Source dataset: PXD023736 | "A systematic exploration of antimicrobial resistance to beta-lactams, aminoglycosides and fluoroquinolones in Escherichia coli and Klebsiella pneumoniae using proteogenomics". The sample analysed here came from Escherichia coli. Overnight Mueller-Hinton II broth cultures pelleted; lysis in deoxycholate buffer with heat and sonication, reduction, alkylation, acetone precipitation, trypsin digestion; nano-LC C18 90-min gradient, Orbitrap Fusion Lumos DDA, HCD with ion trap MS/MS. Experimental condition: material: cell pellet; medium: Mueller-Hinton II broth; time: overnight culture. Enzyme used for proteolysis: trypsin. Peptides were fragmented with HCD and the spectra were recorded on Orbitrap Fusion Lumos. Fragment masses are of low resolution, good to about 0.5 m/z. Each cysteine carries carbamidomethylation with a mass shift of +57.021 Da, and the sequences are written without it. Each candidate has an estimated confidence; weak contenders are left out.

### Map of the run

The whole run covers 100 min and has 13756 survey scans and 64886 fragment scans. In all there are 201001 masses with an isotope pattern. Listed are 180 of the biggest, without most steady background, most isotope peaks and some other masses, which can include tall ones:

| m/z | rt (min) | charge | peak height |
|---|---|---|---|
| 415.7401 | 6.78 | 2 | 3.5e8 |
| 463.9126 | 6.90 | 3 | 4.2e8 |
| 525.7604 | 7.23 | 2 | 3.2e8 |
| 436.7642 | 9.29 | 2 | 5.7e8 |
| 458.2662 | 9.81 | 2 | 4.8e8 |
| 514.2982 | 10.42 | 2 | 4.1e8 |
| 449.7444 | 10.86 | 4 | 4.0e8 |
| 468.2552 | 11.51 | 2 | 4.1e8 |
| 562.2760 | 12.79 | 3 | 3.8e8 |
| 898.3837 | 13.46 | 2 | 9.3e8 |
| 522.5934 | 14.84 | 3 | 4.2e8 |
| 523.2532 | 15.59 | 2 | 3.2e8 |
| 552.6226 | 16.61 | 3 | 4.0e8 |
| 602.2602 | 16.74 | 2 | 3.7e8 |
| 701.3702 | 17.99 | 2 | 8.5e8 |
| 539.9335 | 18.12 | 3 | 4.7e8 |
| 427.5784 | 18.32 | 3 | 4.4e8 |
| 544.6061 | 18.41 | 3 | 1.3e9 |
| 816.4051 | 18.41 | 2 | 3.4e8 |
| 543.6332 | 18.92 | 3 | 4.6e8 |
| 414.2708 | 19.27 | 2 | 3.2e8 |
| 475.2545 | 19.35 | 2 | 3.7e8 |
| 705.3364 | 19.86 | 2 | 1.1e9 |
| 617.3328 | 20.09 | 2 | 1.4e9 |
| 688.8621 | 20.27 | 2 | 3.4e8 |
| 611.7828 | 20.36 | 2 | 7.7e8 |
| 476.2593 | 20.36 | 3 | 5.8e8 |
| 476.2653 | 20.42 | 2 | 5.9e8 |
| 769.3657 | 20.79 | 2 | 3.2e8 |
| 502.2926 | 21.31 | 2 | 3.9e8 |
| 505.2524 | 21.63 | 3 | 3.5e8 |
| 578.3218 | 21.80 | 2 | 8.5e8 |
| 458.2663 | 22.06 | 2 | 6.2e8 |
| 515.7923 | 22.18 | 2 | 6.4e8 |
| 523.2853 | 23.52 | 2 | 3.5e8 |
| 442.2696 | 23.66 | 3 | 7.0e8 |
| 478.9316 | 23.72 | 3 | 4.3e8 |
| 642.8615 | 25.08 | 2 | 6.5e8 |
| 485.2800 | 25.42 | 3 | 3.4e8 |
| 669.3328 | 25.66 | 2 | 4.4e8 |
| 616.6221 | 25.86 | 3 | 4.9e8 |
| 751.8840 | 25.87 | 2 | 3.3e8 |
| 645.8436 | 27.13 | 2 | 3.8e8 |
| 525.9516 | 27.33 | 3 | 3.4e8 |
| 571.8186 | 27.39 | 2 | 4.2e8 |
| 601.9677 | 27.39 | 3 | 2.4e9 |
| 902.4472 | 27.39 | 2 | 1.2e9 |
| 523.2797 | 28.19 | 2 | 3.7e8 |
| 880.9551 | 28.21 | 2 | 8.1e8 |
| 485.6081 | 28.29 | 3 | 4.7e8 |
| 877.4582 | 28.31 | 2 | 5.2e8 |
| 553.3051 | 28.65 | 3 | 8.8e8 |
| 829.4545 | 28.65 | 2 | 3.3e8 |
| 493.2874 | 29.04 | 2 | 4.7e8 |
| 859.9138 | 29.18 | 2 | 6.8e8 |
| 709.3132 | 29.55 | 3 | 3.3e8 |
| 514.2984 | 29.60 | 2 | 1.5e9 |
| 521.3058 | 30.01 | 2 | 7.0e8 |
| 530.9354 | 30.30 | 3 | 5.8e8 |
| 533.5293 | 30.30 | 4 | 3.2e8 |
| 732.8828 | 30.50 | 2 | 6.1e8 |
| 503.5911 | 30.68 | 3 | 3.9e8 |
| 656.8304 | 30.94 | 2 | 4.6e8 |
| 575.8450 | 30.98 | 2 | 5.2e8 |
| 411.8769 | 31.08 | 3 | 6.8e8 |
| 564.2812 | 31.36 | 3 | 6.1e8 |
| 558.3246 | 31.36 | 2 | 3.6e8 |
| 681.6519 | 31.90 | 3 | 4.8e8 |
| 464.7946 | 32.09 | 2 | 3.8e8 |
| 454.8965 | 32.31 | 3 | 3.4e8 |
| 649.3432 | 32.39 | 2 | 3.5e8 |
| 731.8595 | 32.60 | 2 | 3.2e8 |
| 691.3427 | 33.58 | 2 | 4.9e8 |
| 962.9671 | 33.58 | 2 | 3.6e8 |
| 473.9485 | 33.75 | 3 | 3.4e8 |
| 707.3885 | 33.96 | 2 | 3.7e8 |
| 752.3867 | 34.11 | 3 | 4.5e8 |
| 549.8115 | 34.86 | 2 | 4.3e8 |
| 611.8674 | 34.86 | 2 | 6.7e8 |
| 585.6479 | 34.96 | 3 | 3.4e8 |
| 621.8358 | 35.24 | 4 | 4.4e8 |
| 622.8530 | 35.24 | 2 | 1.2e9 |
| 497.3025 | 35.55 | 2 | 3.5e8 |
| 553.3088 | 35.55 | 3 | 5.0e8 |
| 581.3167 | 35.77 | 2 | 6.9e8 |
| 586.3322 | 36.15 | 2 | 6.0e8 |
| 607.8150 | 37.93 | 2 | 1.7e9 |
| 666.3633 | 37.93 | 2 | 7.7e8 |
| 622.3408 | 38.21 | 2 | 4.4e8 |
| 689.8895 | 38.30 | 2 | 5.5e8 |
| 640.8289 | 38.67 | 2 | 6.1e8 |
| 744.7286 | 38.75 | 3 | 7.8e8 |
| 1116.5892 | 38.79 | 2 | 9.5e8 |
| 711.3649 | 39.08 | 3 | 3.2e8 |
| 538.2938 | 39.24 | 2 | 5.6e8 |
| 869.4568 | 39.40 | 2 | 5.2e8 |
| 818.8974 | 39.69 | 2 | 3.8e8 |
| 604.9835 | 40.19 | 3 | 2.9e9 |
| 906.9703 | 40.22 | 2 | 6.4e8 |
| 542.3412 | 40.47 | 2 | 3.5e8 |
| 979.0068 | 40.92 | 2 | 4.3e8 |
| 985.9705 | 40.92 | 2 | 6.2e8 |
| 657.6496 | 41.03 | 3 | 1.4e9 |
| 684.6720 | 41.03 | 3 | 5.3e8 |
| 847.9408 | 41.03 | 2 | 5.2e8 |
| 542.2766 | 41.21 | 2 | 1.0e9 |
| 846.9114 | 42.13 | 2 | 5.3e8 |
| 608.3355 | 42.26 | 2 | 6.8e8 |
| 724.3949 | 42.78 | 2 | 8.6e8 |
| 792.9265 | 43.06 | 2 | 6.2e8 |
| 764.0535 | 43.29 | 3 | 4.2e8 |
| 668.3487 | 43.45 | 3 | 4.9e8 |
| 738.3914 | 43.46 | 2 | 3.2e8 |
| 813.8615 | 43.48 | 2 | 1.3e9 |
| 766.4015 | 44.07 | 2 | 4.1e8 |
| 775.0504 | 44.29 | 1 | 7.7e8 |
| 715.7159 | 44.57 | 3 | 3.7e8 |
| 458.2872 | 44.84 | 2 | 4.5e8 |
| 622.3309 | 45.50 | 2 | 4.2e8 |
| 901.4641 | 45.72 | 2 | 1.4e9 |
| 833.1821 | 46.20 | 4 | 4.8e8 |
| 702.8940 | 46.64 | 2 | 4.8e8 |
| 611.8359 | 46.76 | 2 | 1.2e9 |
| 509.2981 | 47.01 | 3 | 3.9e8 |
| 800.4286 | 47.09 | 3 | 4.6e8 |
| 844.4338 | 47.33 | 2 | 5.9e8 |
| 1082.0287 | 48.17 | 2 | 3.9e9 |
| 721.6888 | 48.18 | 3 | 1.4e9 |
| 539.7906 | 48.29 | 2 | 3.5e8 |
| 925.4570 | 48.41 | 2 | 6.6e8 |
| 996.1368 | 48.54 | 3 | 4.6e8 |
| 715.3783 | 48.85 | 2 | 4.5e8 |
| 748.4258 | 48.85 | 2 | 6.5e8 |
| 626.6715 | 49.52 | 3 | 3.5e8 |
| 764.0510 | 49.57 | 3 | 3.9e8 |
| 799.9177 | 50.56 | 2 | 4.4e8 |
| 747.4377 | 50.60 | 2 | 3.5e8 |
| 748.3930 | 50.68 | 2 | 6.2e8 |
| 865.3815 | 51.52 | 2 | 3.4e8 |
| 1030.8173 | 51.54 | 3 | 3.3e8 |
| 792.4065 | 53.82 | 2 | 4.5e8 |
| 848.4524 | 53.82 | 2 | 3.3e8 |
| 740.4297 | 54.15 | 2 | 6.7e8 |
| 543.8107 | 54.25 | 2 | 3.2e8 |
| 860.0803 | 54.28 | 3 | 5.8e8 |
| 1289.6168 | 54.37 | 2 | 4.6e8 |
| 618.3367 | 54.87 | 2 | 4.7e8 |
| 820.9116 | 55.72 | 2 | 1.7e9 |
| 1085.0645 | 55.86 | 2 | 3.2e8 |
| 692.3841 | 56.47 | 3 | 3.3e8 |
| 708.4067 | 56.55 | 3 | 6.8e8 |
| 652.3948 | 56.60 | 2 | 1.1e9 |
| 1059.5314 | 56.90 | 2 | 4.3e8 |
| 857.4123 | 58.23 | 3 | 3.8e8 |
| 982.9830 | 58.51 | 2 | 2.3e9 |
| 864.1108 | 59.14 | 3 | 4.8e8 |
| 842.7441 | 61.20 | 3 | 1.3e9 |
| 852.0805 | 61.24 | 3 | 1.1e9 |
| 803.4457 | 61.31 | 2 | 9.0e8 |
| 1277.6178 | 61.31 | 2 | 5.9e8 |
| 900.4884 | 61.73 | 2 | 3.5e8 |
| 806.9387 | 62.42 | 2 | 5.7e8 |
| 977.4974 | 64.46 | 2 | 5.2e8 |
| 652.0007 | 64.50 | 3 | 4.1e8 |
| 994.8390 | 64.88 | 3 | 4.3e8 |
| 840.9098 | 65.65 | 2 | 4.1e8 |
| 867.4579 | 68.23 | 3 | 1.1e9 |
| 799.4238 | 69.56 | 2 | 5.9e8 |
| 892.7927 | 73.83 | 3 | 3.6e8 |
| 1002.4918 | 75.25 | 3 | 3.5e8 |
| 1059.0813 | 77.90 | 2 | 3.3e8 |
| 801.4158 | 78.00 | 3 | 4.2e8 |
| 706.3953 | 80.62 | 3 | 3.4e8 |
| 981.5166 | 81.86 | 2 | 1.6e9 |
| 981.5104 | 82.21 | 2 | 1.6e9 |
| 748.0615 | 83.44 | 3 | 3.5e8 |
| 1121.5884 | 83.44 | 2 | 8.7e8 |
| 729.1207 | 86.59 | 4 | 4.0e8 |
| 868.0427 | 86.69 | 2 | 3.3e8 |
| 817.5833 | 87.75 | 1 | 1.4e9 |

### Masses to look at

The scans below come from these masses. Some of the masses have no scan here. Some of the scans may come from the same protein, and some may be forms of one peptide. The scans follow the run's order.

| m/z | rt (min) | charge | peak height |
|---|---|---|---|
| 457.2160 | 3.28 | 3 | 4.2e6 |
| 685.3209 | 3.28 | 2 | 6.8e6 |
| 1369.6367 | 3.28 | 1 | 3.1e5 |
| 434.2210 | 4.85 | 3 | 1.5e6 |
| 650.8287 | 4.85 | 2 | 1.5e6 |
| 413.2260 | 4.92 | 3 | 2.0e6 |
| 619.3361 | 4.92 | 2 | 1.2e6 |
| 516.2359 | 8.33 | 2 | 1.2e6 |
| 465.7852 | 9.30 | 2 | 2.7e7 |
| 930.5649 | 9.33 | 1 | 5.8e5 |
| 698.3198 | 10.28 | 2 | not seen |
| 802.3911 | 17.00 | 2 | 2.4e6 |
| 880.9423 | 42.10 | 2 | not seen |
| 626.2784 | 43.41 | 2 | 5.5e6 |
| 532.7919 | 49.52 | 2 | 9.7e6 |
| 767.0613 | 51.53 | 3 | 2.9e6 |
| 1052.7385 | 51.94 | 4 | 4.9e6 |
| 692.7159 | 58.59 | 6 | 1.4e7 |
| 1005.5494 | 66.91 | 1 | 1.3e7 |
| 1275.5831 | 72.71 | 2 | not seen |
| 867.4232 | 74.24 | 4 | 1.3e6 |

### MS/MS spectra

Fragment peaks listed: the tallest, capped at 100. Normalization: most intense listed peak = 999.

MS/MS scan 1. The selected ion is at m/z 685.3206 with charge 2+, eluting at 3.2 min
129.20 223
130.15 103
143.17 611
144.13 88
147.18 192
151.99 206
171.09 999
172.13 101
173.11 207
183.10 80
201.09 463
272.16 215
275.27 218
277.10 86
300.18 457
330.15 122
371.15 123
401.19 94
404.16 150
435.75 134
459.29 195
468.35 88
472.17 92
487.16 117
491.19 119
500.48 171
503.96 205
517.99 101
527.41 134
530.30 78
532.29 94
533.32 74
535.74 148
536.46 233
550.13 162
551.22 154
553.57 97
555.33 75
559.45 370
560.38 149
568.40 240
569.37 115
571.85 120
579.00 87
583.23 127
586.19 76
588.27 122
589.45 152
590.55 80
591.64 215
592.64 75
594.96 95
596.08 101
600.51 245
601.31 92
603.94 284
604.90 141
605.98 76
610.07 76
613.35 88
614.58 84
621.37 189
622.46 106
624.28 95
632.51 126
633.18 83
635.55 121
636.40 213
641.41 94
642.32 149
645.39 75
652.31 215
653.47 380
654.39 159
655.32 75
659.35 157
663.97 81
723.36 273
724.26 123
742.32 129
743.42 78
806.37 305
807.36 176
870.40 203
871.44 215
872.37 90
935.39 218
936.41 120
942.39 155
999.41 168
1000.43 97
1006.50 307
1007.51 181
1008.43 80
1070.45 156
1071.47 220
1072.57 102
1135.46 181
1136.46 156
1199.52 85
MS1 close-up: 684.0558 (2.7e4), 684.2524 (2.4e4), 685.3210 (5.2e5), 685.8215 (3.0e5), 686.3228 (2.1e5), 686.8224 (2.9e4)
Assignments:
147.18 y1 +K
275.27 y2 +K
404.16 y3 +E
652.31 y5 +TM[Oxidation]
723.36 y6 +A
870.40 y7 +M[Oxidation]
435.75 y7++
999.41 y8 +E
1070.45 y9 +A
535.74 y9++
1199.52 y10 +E
171.09 b2 +VA
300.18 b3 +E
371.15 b4 +A
143.17 a2
272.16 a3
724.26 y6 13C
1000.43 y8 13C
Sequences that fit: {"VAEAEM[Oxidation]ATM[Oxidation]EKK": 0.99}

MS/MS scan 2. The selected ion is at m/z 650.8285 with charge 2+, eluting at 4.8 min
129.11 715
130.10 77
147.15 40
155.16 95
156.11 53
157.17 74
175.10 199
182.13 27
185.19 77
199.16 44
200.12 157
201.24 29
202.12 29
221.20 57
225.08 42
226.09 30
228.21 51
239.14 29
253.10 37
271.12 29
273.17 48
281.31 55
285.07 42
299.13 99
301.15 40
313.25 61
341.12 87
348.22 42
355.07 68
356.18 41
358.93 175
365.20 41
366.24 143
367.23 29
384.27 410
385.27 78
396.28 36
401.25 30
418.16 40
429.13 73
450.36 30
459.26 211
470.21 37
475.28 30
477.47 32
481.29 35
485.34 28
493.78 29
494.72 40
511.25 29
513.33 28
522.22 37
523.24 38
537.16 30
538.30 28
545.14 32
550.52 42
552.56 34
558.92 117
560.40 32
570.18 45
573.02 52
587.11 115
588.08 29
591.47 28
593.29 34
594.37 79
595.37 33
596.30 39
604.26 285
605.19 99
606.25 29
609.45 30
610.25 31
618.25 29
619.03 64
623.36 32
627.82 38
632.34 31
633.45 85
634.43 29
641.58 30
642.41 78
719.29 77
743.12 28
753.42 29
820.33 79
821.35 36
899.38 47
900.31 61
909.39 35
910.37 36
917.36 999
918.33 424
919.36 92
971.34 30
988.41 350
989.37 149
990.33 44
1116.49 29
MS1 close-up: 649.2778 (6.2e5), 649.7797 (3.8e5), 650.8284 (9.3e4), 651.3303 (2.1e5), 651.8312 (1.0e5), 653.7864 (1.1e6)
Assignments:
175.10 y1 +R
418.16 y3 +QD
604.26 y5 +GE
719.29 y6 +D
820.33 y7 +T
917.36 y8 +P
459.26 y8++
988.41 y9 +A
1116.49 y10 +K
558.92 y10++
185.19 b2 +LA
313.25 b3 +K
384.27 b4 +A
481.29 b5 +P
899.38 y8-H2O
900.31 y8-NH3
971.34 y9-NH3
366.24 b4-H2O
385.27 b4 13C
605.19 y5 13C
821.35 y7 13C
918.33 y8 13C
989.37 y9 13C
Sequences that fit: {"LAKAPTDGEQDR": 0.99}

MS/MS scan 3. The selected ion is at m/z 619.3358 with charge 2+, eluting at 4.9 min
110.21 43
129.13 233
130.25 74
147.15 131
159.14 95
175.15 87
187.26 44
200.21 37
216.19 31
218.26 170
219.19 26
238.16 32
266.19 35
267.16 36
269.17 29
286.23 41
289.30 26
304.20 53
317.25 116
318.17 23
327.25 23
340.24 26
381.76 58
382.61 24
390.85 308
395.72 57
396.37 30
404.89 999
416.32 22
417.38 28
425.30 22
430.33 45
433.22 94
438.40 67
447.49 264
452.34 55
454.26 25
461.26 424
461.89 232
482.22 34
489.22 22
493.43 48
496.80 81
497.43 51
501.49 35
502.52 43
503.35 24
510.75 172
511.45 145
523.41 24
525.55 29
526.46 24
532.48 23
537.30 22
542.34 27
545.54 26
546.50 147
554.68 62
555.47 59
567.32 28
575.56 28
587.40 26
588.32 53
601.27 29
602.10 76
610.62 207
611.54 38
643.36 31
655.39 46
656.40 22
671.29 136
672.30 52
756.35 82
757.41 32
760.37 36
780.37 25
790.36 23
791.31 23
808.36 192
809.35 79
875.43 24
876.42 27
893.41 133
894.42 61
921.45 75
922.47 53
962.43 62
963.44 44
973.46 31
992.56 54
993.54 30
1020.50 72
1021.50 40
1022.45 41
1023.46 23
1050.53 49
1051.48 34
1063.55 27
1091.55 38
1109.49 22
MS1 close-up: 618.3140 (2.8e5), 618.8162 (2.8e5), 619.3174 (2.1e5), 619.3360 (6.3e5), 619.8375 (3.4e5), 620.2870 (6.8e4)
Assignments:
147.15 y1 +K
218.26 y2 +A
317.25 y3 +V
430.33 y4 +L
567.32 y5 +H
286.23 b2 +ER
542.34 b5 +AGQ
671.29 b6 +E
808.36 b7 +H
404.89 b7++
921.45 b8 +L
461.26 b8++
1020.50 b9 +V
510.75 b9++
1091.55 b10 +A
129.13 y1-H2O
269.17 b2-NH3
790.36 b7-H2O
643.36 a6
992.56 a9
546.50 b10++ or y10-NH3++
610.62 precursor-H2O++
672.30 b6 13C
809.35 b7 13C
922.47 b8 13C
1021.50 b9 13C
Sequences that fit: {"ERAGQEHLVAK": 0.98}

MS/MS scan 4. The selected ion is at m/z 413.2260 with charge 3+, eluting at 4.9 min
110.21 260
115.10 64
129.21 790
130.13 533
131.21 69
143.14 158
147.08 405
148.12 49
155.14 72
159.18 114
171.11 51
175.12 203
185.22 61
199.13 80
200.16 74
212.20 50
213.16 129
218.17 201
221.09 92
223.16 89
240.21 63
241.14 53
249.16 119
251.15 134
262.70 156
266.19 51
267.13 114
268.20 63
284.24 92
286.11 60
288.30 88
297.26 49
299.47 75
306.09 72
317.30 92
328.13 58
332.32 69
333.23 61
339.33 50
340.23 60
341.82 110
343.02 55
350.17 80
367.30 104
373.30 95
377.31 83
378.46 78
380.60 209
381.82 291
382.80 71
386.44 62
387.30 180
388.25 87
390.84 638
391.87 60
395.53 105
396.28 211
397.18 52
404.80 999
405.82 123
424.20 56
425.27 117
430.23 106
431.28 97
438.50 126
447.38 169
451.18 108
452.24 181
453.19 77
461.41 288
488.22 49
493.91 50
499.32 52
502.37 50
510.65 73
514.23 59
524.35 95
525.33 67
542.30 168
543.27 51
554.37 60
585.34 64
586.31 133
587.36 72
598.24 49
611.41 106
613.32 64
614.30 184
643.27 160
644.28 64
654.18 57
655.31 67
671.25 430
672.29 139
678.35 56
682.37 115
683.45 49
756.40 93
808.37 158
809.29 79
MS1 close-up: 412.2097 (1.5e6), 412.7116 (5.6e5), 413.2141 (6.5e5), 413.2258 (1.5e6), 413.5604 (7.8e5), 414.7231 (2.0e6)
The same neutral mass as scan 3, in a different charge state and at about the same time. Shared peaks include scan 3's b6, b7, b7++, b8++, y1, y2, y3 and y4.
Assignments:
147.08 y1 +K
218.17 y2 +A
317.30 y3 +V
159.18 y3++
430.23 y4 +L
284.24 y5++ +H
286.11 b2 +ER
542.30 b5 +AGQ
671.25 b6 +E
808.37 b7 +H
404.80 b7++
461.41 b8++ +L
129.21 y1-H2O
452.24 b8-H2O++
543.27 b5 13C
672.29 b6 13C
809.29 b7 13C
Sequences that fit: {"ERAGQEHLVAK": 0.99}

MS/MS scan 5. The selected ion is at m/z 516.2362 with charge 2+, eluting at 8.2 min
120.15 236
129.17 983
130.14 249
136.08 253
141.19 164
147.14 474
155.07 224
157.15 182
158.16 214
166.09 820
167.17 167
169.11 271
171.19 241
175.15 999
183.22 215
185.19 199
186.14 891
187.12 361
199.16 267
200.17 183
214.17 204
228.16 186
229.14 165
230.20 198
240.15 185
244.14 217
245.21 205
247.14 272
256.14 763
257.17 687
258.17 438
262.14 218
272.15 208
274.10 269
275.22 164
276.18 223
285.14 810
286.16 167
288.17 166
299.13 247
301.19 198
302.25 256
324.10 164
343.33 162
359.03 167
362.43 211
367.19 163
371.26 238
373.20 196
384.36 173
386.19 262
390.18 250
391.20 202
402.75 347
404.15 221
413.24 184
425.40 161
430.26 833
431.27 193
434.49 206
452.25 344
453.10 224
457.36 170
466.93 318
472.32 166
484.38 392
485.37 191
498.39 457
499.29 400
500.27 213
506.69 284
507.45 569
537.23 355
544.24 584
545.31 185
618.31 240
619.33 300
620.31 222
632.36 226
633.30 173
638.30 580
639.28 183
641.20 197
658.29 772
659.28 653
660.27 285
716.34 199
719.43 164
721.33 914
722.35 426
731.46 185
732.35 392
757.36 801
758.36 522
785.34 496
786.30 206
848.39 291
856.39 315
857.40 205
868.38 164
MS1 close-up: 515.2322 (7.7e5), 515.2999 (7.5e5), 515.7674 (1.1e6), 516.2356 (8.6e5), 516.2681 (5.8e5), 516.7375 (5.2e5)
Assignments:
175.15 y1 +R
262.14 y2 +S
390.18 y3 +Q
537.23 y4 +F
638.30 y5 +T
785.34 y6 +M[Oxidation]
466.93 y7++ +M[Oxidation]
247.14 b2 +VM[Oxidation]
507.45 precursor-H2O++
120.15 imm(F)
639.28 y5 13C
786.30 y6 13C
Sequences that fit: {"VM[Oxidation]M[Oxidation]TFQSR": 0.90}

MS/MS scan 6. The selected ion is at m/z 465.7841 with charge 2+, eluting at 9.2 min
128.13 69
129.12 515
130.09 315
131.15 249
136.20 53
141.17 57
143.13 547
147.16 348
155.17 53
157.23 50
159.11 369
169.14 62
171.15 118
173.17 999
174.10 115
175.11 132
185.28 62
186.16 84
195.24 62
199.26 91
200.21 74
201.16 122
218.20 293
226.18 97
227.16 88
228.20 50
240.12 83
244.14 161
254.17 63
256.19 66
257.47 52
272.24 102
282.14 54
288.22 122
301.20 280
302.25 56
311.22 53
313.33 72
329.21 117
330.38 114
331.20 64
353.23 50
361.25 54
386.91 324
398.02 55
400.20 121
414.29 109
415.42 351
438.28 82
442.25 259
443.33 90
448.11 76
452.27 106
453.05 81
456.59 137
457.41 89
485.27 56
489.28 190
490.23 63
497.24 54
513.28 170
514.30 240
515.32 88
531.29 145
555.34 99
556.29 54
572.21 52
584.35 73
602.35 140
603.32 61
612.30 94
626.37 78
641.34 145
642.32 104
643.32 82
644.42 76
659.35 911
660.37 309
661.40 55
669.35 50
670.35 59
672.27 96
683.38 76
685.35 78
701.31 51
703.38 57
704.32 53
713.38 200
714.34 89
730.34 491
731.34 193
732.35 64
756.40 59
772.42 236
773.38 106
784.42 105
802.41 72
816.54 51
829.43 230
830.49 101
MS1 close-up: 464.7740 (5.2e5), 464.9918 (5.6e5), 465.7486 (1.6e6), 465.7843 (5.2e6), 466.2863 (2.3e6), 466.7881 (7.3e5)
Assignments:
147.16 y1 +K
218.20 y2 +A
730.34 y7
201.16 b2 +EA
288.22 b3 +S
713.38 b7
784.42 b8 +A
129.12 y1-H2O
173.17 a2
714.34 b7 13C
731.34 y7 13C
Sequences that fit: {"EASKLIAAK": 0.99}

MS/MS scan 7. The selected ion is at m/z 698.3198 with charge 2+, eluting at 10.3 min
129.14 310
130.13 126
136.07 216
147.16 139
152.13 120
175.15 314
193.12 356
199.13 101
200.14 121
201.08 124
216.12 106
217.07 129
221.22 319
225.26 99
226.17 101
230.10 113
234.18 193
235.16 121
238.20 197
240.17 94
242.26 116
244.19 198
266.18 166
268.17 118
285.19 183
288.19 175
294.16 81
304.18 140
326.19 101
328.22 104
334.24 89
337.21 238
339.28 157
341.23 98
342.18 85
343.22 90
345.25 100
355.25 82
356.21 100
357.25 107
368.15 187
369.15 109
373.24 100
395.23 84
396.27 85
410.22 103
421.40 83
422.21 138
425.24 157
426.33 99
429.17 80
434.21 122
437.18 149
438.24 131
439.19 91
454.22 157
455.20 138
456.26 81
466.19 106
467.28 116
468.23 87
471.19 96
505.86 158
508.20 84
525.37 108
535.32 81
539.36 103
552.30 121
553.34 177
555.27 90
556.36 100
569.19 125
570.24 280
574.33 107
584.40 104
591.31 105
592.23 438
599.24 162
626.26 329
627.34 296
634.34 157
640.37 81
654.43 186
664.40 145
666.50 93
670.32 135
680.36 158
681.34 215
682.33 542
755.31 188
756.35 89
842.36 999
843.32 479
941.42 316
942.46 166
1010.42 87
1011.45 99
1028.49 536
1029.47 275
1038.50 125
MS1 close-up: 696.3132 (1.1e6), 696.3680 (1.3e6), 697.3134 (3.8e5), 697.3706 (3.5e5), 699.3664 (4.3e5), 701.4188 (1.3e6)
Assignments:
175.15 y1 +R
288.19 y2 +L
425.24 y3 +H
539.36 y4 +N
626.26 y5 +S
755.31 y6 +E
842.36 y7 +S
941.42 y8 +V
1028.49 y9 +S
221.22 b2 +GY
368.15 b3 +M[Oxidation]
429.17 b8++
1010.42 y9-H2O
1011.45 y9-NH3
437.18 b4-H2O
193.12 a2
136.07 imm(Y)
756.35 y6 13C
843.32 y7 13C
942.46 y8 13C
1029.47 y9 13C
Sequences that fit: {"GYM[Oxidation]SVSESNHLR": 0.99}

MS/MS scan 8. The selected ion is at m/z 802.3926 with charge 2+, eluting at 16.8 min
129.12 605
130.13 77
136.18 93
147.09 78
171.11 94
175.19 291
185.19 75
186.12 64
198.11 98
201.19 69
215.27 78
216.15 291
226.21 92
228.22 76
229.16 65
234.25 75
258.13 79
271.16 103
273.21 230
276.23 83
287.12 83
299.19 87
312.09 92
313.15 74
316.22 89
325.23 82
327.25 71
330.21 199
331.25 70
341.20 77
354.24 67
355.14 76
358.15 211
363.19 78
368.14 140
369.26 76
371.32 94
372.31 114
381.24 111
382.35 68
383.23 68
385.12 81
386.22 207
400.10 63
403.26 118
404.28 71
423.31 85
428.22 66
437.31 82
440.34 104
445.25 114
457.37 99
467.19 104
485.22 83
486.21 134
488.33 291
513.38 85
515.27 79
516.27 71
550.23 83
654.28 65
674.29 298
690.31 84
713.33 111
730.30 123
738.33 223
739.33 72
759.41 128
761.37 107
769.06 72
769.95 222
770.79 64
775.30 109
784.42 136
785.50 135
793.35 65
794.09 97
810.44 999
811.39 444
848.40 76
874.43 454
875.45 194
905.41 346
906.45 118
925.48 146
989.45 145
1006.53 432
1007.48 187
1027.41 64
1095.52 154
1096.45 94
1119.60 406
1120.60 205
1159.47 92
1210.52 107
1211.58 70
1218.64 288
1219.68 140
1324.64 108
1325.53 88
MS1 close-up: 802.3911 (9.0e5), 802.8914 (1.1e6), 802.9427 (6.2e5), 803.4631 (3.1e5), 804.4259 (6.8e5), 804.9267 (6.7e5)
Assignments:
175.19 y1 +R
403.26 y3 +VE
550.23 y4 +M[Oxidation]
874.43 y7 +PQV
989.45 y8 +D
1159.47 y10 +GI
216.15 b2 +SK
330.21 b3 +N
445.25 b4 +N[Deamidated]
730.30 b7 +GID
287.12 y2-NH3
386.22 y3-NH3
198.11 b2-H2O
312.09 b3-H2O
428.22 b4-NH3
485.22 b5-NH3
713.33 b7-NH3
810.44 b8-NH3
811.39 b8-NH3 13C
875.45 y7 13C
Sequences that fit: {"SKNN[Deamidated]GIDPQVM[Oxidation]VER": 0.90}

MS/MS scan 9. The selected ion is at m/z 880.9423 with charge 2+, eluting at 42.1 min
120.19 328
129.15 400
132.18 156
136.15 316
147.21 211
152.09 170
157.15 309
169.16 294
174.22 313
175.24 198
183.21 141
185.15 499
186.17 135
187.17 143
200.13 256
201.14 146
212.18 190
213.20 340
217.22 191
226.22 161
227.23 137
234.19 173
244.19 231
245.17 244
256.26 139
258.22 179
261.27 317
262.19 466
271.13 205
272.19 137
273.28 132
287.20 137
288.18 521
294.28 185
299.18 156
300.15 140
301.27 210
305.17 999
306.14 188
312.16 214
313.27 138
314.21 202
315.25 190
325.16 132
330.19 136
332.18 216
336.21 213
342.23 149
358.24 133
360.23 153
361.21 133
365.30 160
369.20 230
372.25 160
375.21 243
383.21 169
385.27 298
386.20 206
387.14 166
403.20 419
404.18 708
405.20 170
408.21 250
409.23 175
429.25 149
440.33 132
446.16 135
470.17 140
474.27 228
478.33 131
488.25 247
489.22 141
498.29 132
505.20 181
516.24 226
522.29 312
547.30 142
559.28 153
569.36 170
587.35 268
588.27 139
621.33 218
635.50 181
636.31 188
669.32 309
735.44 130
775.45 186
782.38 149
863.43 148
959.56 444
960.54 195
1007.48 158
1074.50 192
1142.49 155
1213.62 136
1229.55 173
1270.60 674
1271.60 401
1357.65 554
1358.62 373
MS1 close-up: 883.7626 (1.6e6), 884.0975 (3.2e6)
Assignments:
147.21 y1 +K
547.30 y4 +RDE
775.45 y6 +VE
959.56 y8 +AI
1074.50 y9 +D
587.35 y10++ +V
1270.60 y11 +P
1357.65 y12 +S
305.17 b2 +NW[Trp->Kynurenin]
404.18 b3 +V
588.27 b5 +SP
129.15 y1-H2O
287.20 b2-H2O
288.18 b2-NH3
474.27 b4-NH3
669.32 b6-H2O
405.20 b3 13C
960.54 y8 13C
1271.60 y11 13C
1358.62 y12 13C
Sequences that fit: {"NW[Trp->Kynurenin]VSPVDAIVERDEK": 0.85}

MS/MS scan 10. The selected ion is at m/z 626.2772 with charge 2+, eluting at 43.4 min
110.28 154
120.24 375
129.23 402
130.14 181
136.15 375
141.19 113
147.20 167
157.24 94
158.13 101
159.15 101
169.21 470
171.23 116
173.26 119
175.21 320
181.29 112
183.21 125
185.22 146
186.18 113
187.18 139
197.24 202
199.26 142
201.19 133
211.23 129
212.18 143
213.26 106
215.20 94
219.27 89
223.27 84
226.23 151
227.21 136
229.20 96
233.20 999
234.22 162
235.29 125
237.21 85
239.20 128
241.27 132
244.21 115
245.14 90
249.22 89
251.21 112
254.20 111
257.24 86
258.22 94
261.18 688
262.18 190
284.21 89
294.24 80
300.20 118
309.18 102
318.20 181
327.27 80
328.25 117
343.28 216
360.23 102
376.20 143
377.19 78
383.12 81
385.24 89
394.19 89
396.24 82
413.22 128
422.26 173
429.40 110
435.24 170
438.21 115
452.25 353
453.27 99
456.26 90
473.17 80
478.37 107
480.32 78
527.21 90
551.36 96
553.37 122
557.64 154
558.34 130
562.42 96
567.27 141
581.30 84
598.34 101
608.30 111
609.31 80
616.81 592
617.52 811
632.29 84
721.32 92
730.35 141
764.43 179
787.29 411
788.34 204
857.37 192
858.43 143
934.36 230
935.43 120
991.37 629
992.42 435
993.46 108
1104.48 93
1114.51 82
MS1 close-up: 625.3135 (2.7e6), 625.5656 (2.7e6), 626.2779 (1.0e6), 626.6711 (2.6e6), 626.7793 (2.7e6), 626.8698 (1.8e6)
Assignments:
175.21 y1 +R
262.18 y2 +S
452.25 y3 +W[Trp->Kynurenin]
567.27 y4 +D
730.35 y5 +Y
787.29 y6 +G
394.19 y6++
934.36 y7 +F
991.37 y8 +G
1104.48 y9 +L
261.18 b2 +M[Oxidation]L
318.20 b3 +G
158.13 y1-NH3
244.21 y2-H2O
435.24 y3-NH3
300.20 b3-H2O
233.20 a2
617.52 precursor-H2O++
120.24 imm(F)
136.15 imm(Y)
453.27 y3 13C
788.34 y6 13C
935.43 y7 13C
992.42 y8 13C
Sequences that fit: {"M[Oxidation]LGFGYDW[Trp->Kynurenin]SR": 0.90}

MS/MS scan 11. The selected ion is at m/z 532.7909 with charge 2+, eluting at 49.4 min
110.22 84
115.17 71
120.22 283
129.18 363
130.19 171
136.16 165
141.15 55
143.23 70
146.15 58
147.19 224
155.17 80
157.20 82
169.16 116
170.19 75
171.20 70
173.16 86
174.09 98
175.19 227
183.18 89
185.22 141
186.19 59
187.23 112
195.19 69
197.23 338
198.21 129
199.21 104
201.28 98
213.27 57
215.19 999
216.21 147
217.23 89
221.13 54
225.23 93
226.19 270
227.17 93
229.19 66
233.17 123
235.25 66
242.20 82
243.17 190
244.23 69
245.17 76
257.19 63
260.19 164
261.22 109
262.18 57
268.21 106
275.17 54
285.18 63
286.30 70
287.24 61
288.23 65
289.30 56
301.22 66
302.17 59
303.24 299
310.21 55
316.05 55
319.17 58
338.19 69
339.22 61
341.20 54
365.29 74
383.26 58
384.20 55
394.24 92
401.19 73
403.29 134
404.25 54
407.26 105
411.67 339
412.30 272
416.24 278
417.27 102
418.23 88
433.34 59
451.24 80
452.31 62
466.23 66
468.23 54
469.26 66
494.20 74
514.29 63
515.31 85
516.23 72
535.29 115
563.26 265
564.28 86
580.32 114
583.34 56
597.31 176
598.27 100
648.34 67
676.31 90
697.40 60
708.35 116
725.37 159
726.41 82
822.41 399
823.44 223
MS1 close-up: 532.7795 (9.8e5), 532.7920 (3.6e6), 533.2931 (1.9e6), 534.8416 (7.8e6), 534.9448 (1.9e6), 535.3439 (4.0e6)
Assignments:
147.19 y1 +K
260.19 y2 +I
407.26 y3 +F
597.31 y4 +W[Trp->Kynurenin]
725.37 y5 +Q
822.41 y6 +P
411.67 y6++
243.17 b2 +EI
468.23 b4 +PQ
129.18 y1-H2O
242.20 y2-H2O
580.32 y4-NH3
708.35 y5-NH3
451.24 b4-NH3
215.19 a2
726.41 y5 13C
823.44 y6 13C
Sequences that fit: {"EIPQW[Trp->Kynurenin]FIK": 0.90}

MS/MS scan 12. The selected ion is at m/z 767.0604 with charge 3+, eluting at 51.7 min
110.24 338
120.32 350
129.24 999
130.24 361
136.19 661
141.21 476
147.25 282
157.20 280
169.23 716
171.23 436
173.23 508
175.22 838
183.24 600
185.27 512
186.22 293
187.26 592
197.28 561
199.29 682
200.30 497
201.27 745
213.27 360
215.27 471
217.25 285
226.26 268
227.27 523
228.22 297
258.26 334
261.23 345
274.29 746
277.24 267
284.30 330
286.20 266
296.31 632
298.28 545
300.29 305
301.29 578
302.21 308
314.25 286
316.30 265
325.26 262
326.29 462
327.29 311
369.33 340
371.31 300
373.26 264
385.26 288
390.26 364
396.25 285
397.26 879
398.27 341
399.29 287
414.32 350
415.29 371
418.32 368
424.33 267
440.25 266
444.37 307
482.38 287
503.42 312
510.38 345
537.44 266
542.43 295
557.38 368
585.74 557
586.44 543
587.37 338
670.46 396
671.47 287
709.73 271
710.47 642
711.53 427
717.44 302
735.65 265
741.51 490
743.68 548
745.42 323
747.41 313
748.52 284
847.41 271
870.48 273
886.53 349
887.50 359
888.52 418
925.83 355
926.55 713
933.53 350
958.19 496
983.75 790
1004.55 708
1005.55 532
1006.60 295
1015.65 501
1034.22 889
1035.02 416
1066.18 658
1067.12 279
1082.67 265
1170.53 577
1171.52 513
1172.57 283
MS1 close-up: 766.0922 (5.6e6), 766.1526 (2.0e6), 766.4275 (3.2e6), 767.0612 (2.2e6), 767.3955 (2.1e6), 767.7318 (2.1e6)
Assignments:
175.22 y1 +R
274.29 y2 +V
373.26 y3 +V
444.37 y4 +A
557.38 y5 +L
670.46 y6 +L
741.51 y7 +A
870.48 y8 +E
958.19 y17++
1015.65 y18++ +D
1066.18 y19++ +T
169.23 b2 +AP
385.26 b4 +TD
286.20 b6++ +GE
157.20 y1-H2O
424.33 b5-H2O
141.21 a2
743.68 y13++ or y20+++
Sequences that fit: {"APTDGEQDRALM[Oxidation]QEALLAVVR": 0.99}

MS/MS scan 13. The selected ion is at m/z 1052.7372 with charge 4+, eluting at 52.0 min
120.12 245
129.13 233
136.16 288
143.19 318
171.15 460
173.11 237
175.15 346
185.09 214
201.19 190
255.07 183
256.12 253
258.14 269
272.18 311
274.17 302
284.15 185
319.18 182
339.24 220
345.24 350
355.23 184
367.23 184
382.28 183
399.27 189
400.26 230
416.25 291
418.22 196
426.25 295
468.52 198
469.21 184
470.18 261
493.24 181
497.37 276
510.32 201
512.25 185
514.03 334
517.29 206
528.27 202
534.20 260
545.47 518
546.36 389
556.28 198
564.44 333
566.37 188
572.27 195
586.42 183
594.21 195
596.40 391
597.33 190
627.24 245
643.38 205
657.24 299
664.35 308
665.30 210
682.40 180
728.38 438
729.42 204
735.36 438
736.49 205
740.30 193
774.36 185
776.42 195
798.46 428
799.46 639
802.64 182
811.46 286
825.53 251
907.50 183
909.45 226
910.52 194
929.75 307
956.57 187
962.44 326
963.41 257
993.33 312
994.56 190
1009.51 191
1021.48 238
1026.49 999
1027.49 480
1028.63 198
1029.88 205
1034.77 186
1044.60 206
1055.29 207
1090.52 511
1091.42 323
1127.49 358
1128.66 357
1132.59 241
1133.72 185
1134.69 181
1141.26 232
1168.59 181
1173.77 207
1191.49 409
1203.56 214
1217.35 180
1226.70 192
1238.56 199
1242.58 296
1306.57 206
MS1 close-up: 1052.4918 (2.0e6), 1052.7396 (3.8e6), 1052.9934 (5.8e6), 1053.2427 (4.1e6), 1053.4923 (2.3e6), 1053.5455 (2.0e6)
Assignments:
175.15 y1 +R
274.17 y2 +V
735.36 y18+++
1217.35 y20++ +ET
258.14 b2 +KE
355.23 b3 +P
470.18 b4 +D
1191.49 b10
596.40 b10++
774.36 b13++ +PQM
566.37 b5-NH3
1026.49 b9-H2O
1044.60 b9 or b26+++
120.12 imm(F)
136.16 imm(Y)
1027.49 b9-H2O 13C
Sequences that fit: {"KEPDLDCADFPQMLIETM[Oxidation]WGMKYIAMDSILEEDVR picked at isotope +2": 0.20, "KEPDLDCADFPQMLIETMWGMKYIAM[Oxidation]DSILEEDVR picked at isotope +2": 0.15}
The doubt is over which residue is modified.

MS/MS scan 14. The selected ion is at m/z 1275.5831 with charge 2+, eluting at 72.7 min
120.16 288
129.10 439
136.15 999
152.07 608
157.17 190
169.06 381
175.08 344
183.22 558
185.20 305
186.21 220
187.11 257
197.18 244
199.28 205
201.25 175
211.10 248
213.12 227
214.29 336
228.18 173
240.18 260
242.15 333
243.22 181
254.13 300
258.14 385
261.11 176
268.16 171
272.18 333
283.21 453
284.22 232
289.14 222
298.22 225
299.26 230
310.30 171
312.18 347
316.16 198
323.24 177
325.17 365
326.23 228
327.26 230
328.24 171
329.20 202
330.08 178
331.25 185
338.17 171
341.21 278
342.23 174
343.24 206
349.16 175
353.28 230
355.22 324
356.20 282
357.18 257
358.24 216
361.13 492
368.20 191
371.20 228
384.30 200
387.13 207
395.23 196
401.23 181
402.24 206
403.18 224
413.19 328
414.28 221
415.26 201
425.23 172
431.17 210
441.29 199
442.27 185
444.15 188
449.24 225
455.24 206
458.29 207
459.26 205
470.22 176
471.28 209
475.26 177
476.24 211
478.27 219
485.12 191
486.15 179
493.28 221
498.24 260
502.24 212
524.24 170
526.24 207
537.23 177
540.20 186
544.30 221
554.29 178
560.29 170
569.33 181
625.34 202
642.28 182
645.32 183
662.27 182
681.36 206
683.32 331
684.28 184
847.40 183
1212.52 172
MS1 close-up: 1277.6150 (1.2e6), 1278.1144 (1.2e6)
Assignments: none made
Sequences that fit: none found

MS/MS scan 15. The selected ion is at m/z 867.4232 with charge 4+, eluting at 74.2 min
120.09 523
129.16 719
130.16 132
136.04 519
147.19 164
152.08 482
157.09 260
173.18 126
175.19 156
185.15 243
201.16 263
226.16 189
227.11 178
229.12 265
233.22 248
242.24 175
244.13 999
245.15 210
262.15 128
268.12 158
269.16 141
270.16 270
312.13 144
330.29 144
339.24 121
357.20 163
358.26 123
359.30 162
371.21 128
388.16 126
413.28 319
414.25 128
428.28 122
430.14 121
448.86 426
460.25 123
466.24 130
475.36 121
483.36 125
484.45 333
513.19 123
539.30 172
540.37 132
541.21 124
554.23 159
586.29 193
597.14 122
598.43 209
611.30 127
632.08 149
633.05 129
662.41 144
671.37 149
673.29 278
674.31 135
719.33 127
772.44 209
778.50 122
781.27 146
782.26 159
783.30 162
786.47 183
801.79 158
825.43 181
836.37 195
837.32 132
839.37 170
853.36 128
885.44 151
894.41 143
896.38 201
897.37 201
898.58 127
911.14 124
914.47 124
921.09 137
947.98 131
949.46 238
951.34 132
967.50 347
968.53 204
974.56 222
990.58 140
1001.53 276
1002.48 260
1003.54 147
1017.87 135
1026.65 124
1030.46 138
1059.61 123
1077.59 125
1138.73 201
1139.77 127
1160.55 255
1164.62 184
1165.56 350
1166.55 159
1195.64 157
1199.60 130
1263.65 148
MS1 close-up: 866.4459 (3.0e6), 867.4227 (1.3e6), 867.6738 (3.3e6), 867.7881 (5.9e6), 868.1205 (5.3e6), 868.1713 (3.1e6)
Assignments:
175.19 y1 +R
460.25 y4 +VGE
836.37 y8
949.46 y9 +L
1077.59 y10 +K
1263.65 y12 +AD
990.58 y19++
157.09 b2 +GV
270.16 b3 +L
951.34 b9
1195.64 b23++
129.16 a2
242.24 a3
120.09 imm(F)
837.32 y8 13C
Sequences that fit: {"GVLFNSGEFNGLDHEAAFNAIADKLTAM[Oxidation]GVGER": 0.99}

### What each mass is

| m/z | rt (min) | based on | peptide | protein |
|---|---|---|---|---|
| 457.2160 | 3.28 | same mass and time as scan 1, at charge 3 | VAEAEM[Oxidation]ATM[Oxidation]EKK | leuS |
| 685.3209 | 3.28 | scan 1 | VAEAEM[Oxidation]ATM[Oxidation]EKK | leuS |
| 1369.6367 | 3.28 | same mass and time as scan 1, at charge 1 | VAEAEM[Oxidation]ATM[Oxidation]EKK | leuS |
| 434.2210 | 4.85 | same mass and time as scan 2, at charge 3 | LAKAPTDGEQDR | leuS |
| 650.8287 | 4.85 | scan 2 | LAKAPTDGEQDR | leuS |
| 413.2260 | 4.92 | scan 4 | ERAGQEHLVAK | leuS |
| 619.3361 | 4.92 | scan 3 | ERAGQEHLVAK | leuS |
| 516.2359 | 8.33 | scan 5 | VM[Oxidation]M[Oxidation]TFQSR | hemH |
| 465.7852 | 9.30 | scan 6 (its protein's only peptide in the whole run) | EASKLIAAK | yfeS (rests on one peptide) |
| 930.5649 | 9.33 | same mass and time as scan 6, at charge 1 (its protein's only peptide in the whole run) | EASKLIAAK | yfeS (rests on one peptide) |
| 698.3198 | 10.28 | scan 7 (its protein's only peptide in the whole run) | GYM[Oxidation]SVSESNHLR | bssR (rests on one peptide) |
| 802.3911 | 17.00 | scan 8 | SKNN[Deamidated]GIDPQVM[Oxidation]VER | leuS |
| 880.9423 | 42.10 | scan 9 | NW[Trp->Kynurenin]VSPVDAIVERDEK | leuS |
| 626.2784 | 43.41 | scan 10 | M[Oxidation]LGFGYDW[Trp->Kynurenin]SR | leuS |
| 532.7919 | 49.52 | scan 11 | EIPQW[Trp->Kynurenin]FIK | leuS |
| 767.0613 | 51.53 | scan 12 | APTDGEQDRALM[Oxidation]QEALLAVVR | leuS |
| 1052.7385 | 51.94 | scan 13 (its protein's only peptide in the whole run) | KEPDLDCADFPQMLIETM[Oxidation]WGMKYIAMDSILEEDVR picked at isotope +2 (only a guess) | yfeS, if the peptide is right (rests on one peptide) |
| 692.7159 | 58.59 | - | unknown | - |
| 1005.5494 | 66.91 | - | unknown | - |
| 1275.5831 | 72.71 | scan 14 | unknown | - |
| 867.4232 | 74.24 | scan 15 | GVLFNSGEFNGLDHEAAFNAIADKLTAM[Oxidation]GVGER | leuS |

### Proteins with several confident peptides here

- Scans 1, 2, 3, 4, 8, 9, 10, 11, 12 and 15: 9 peptides of Leucine--tRNA ligase (leuS, Q8XBN8). These scans cover residues 114-123, 187-194, 290-301, 379-411, 584-598, 623-636, 736-759 and 827-837 of its 860 residues.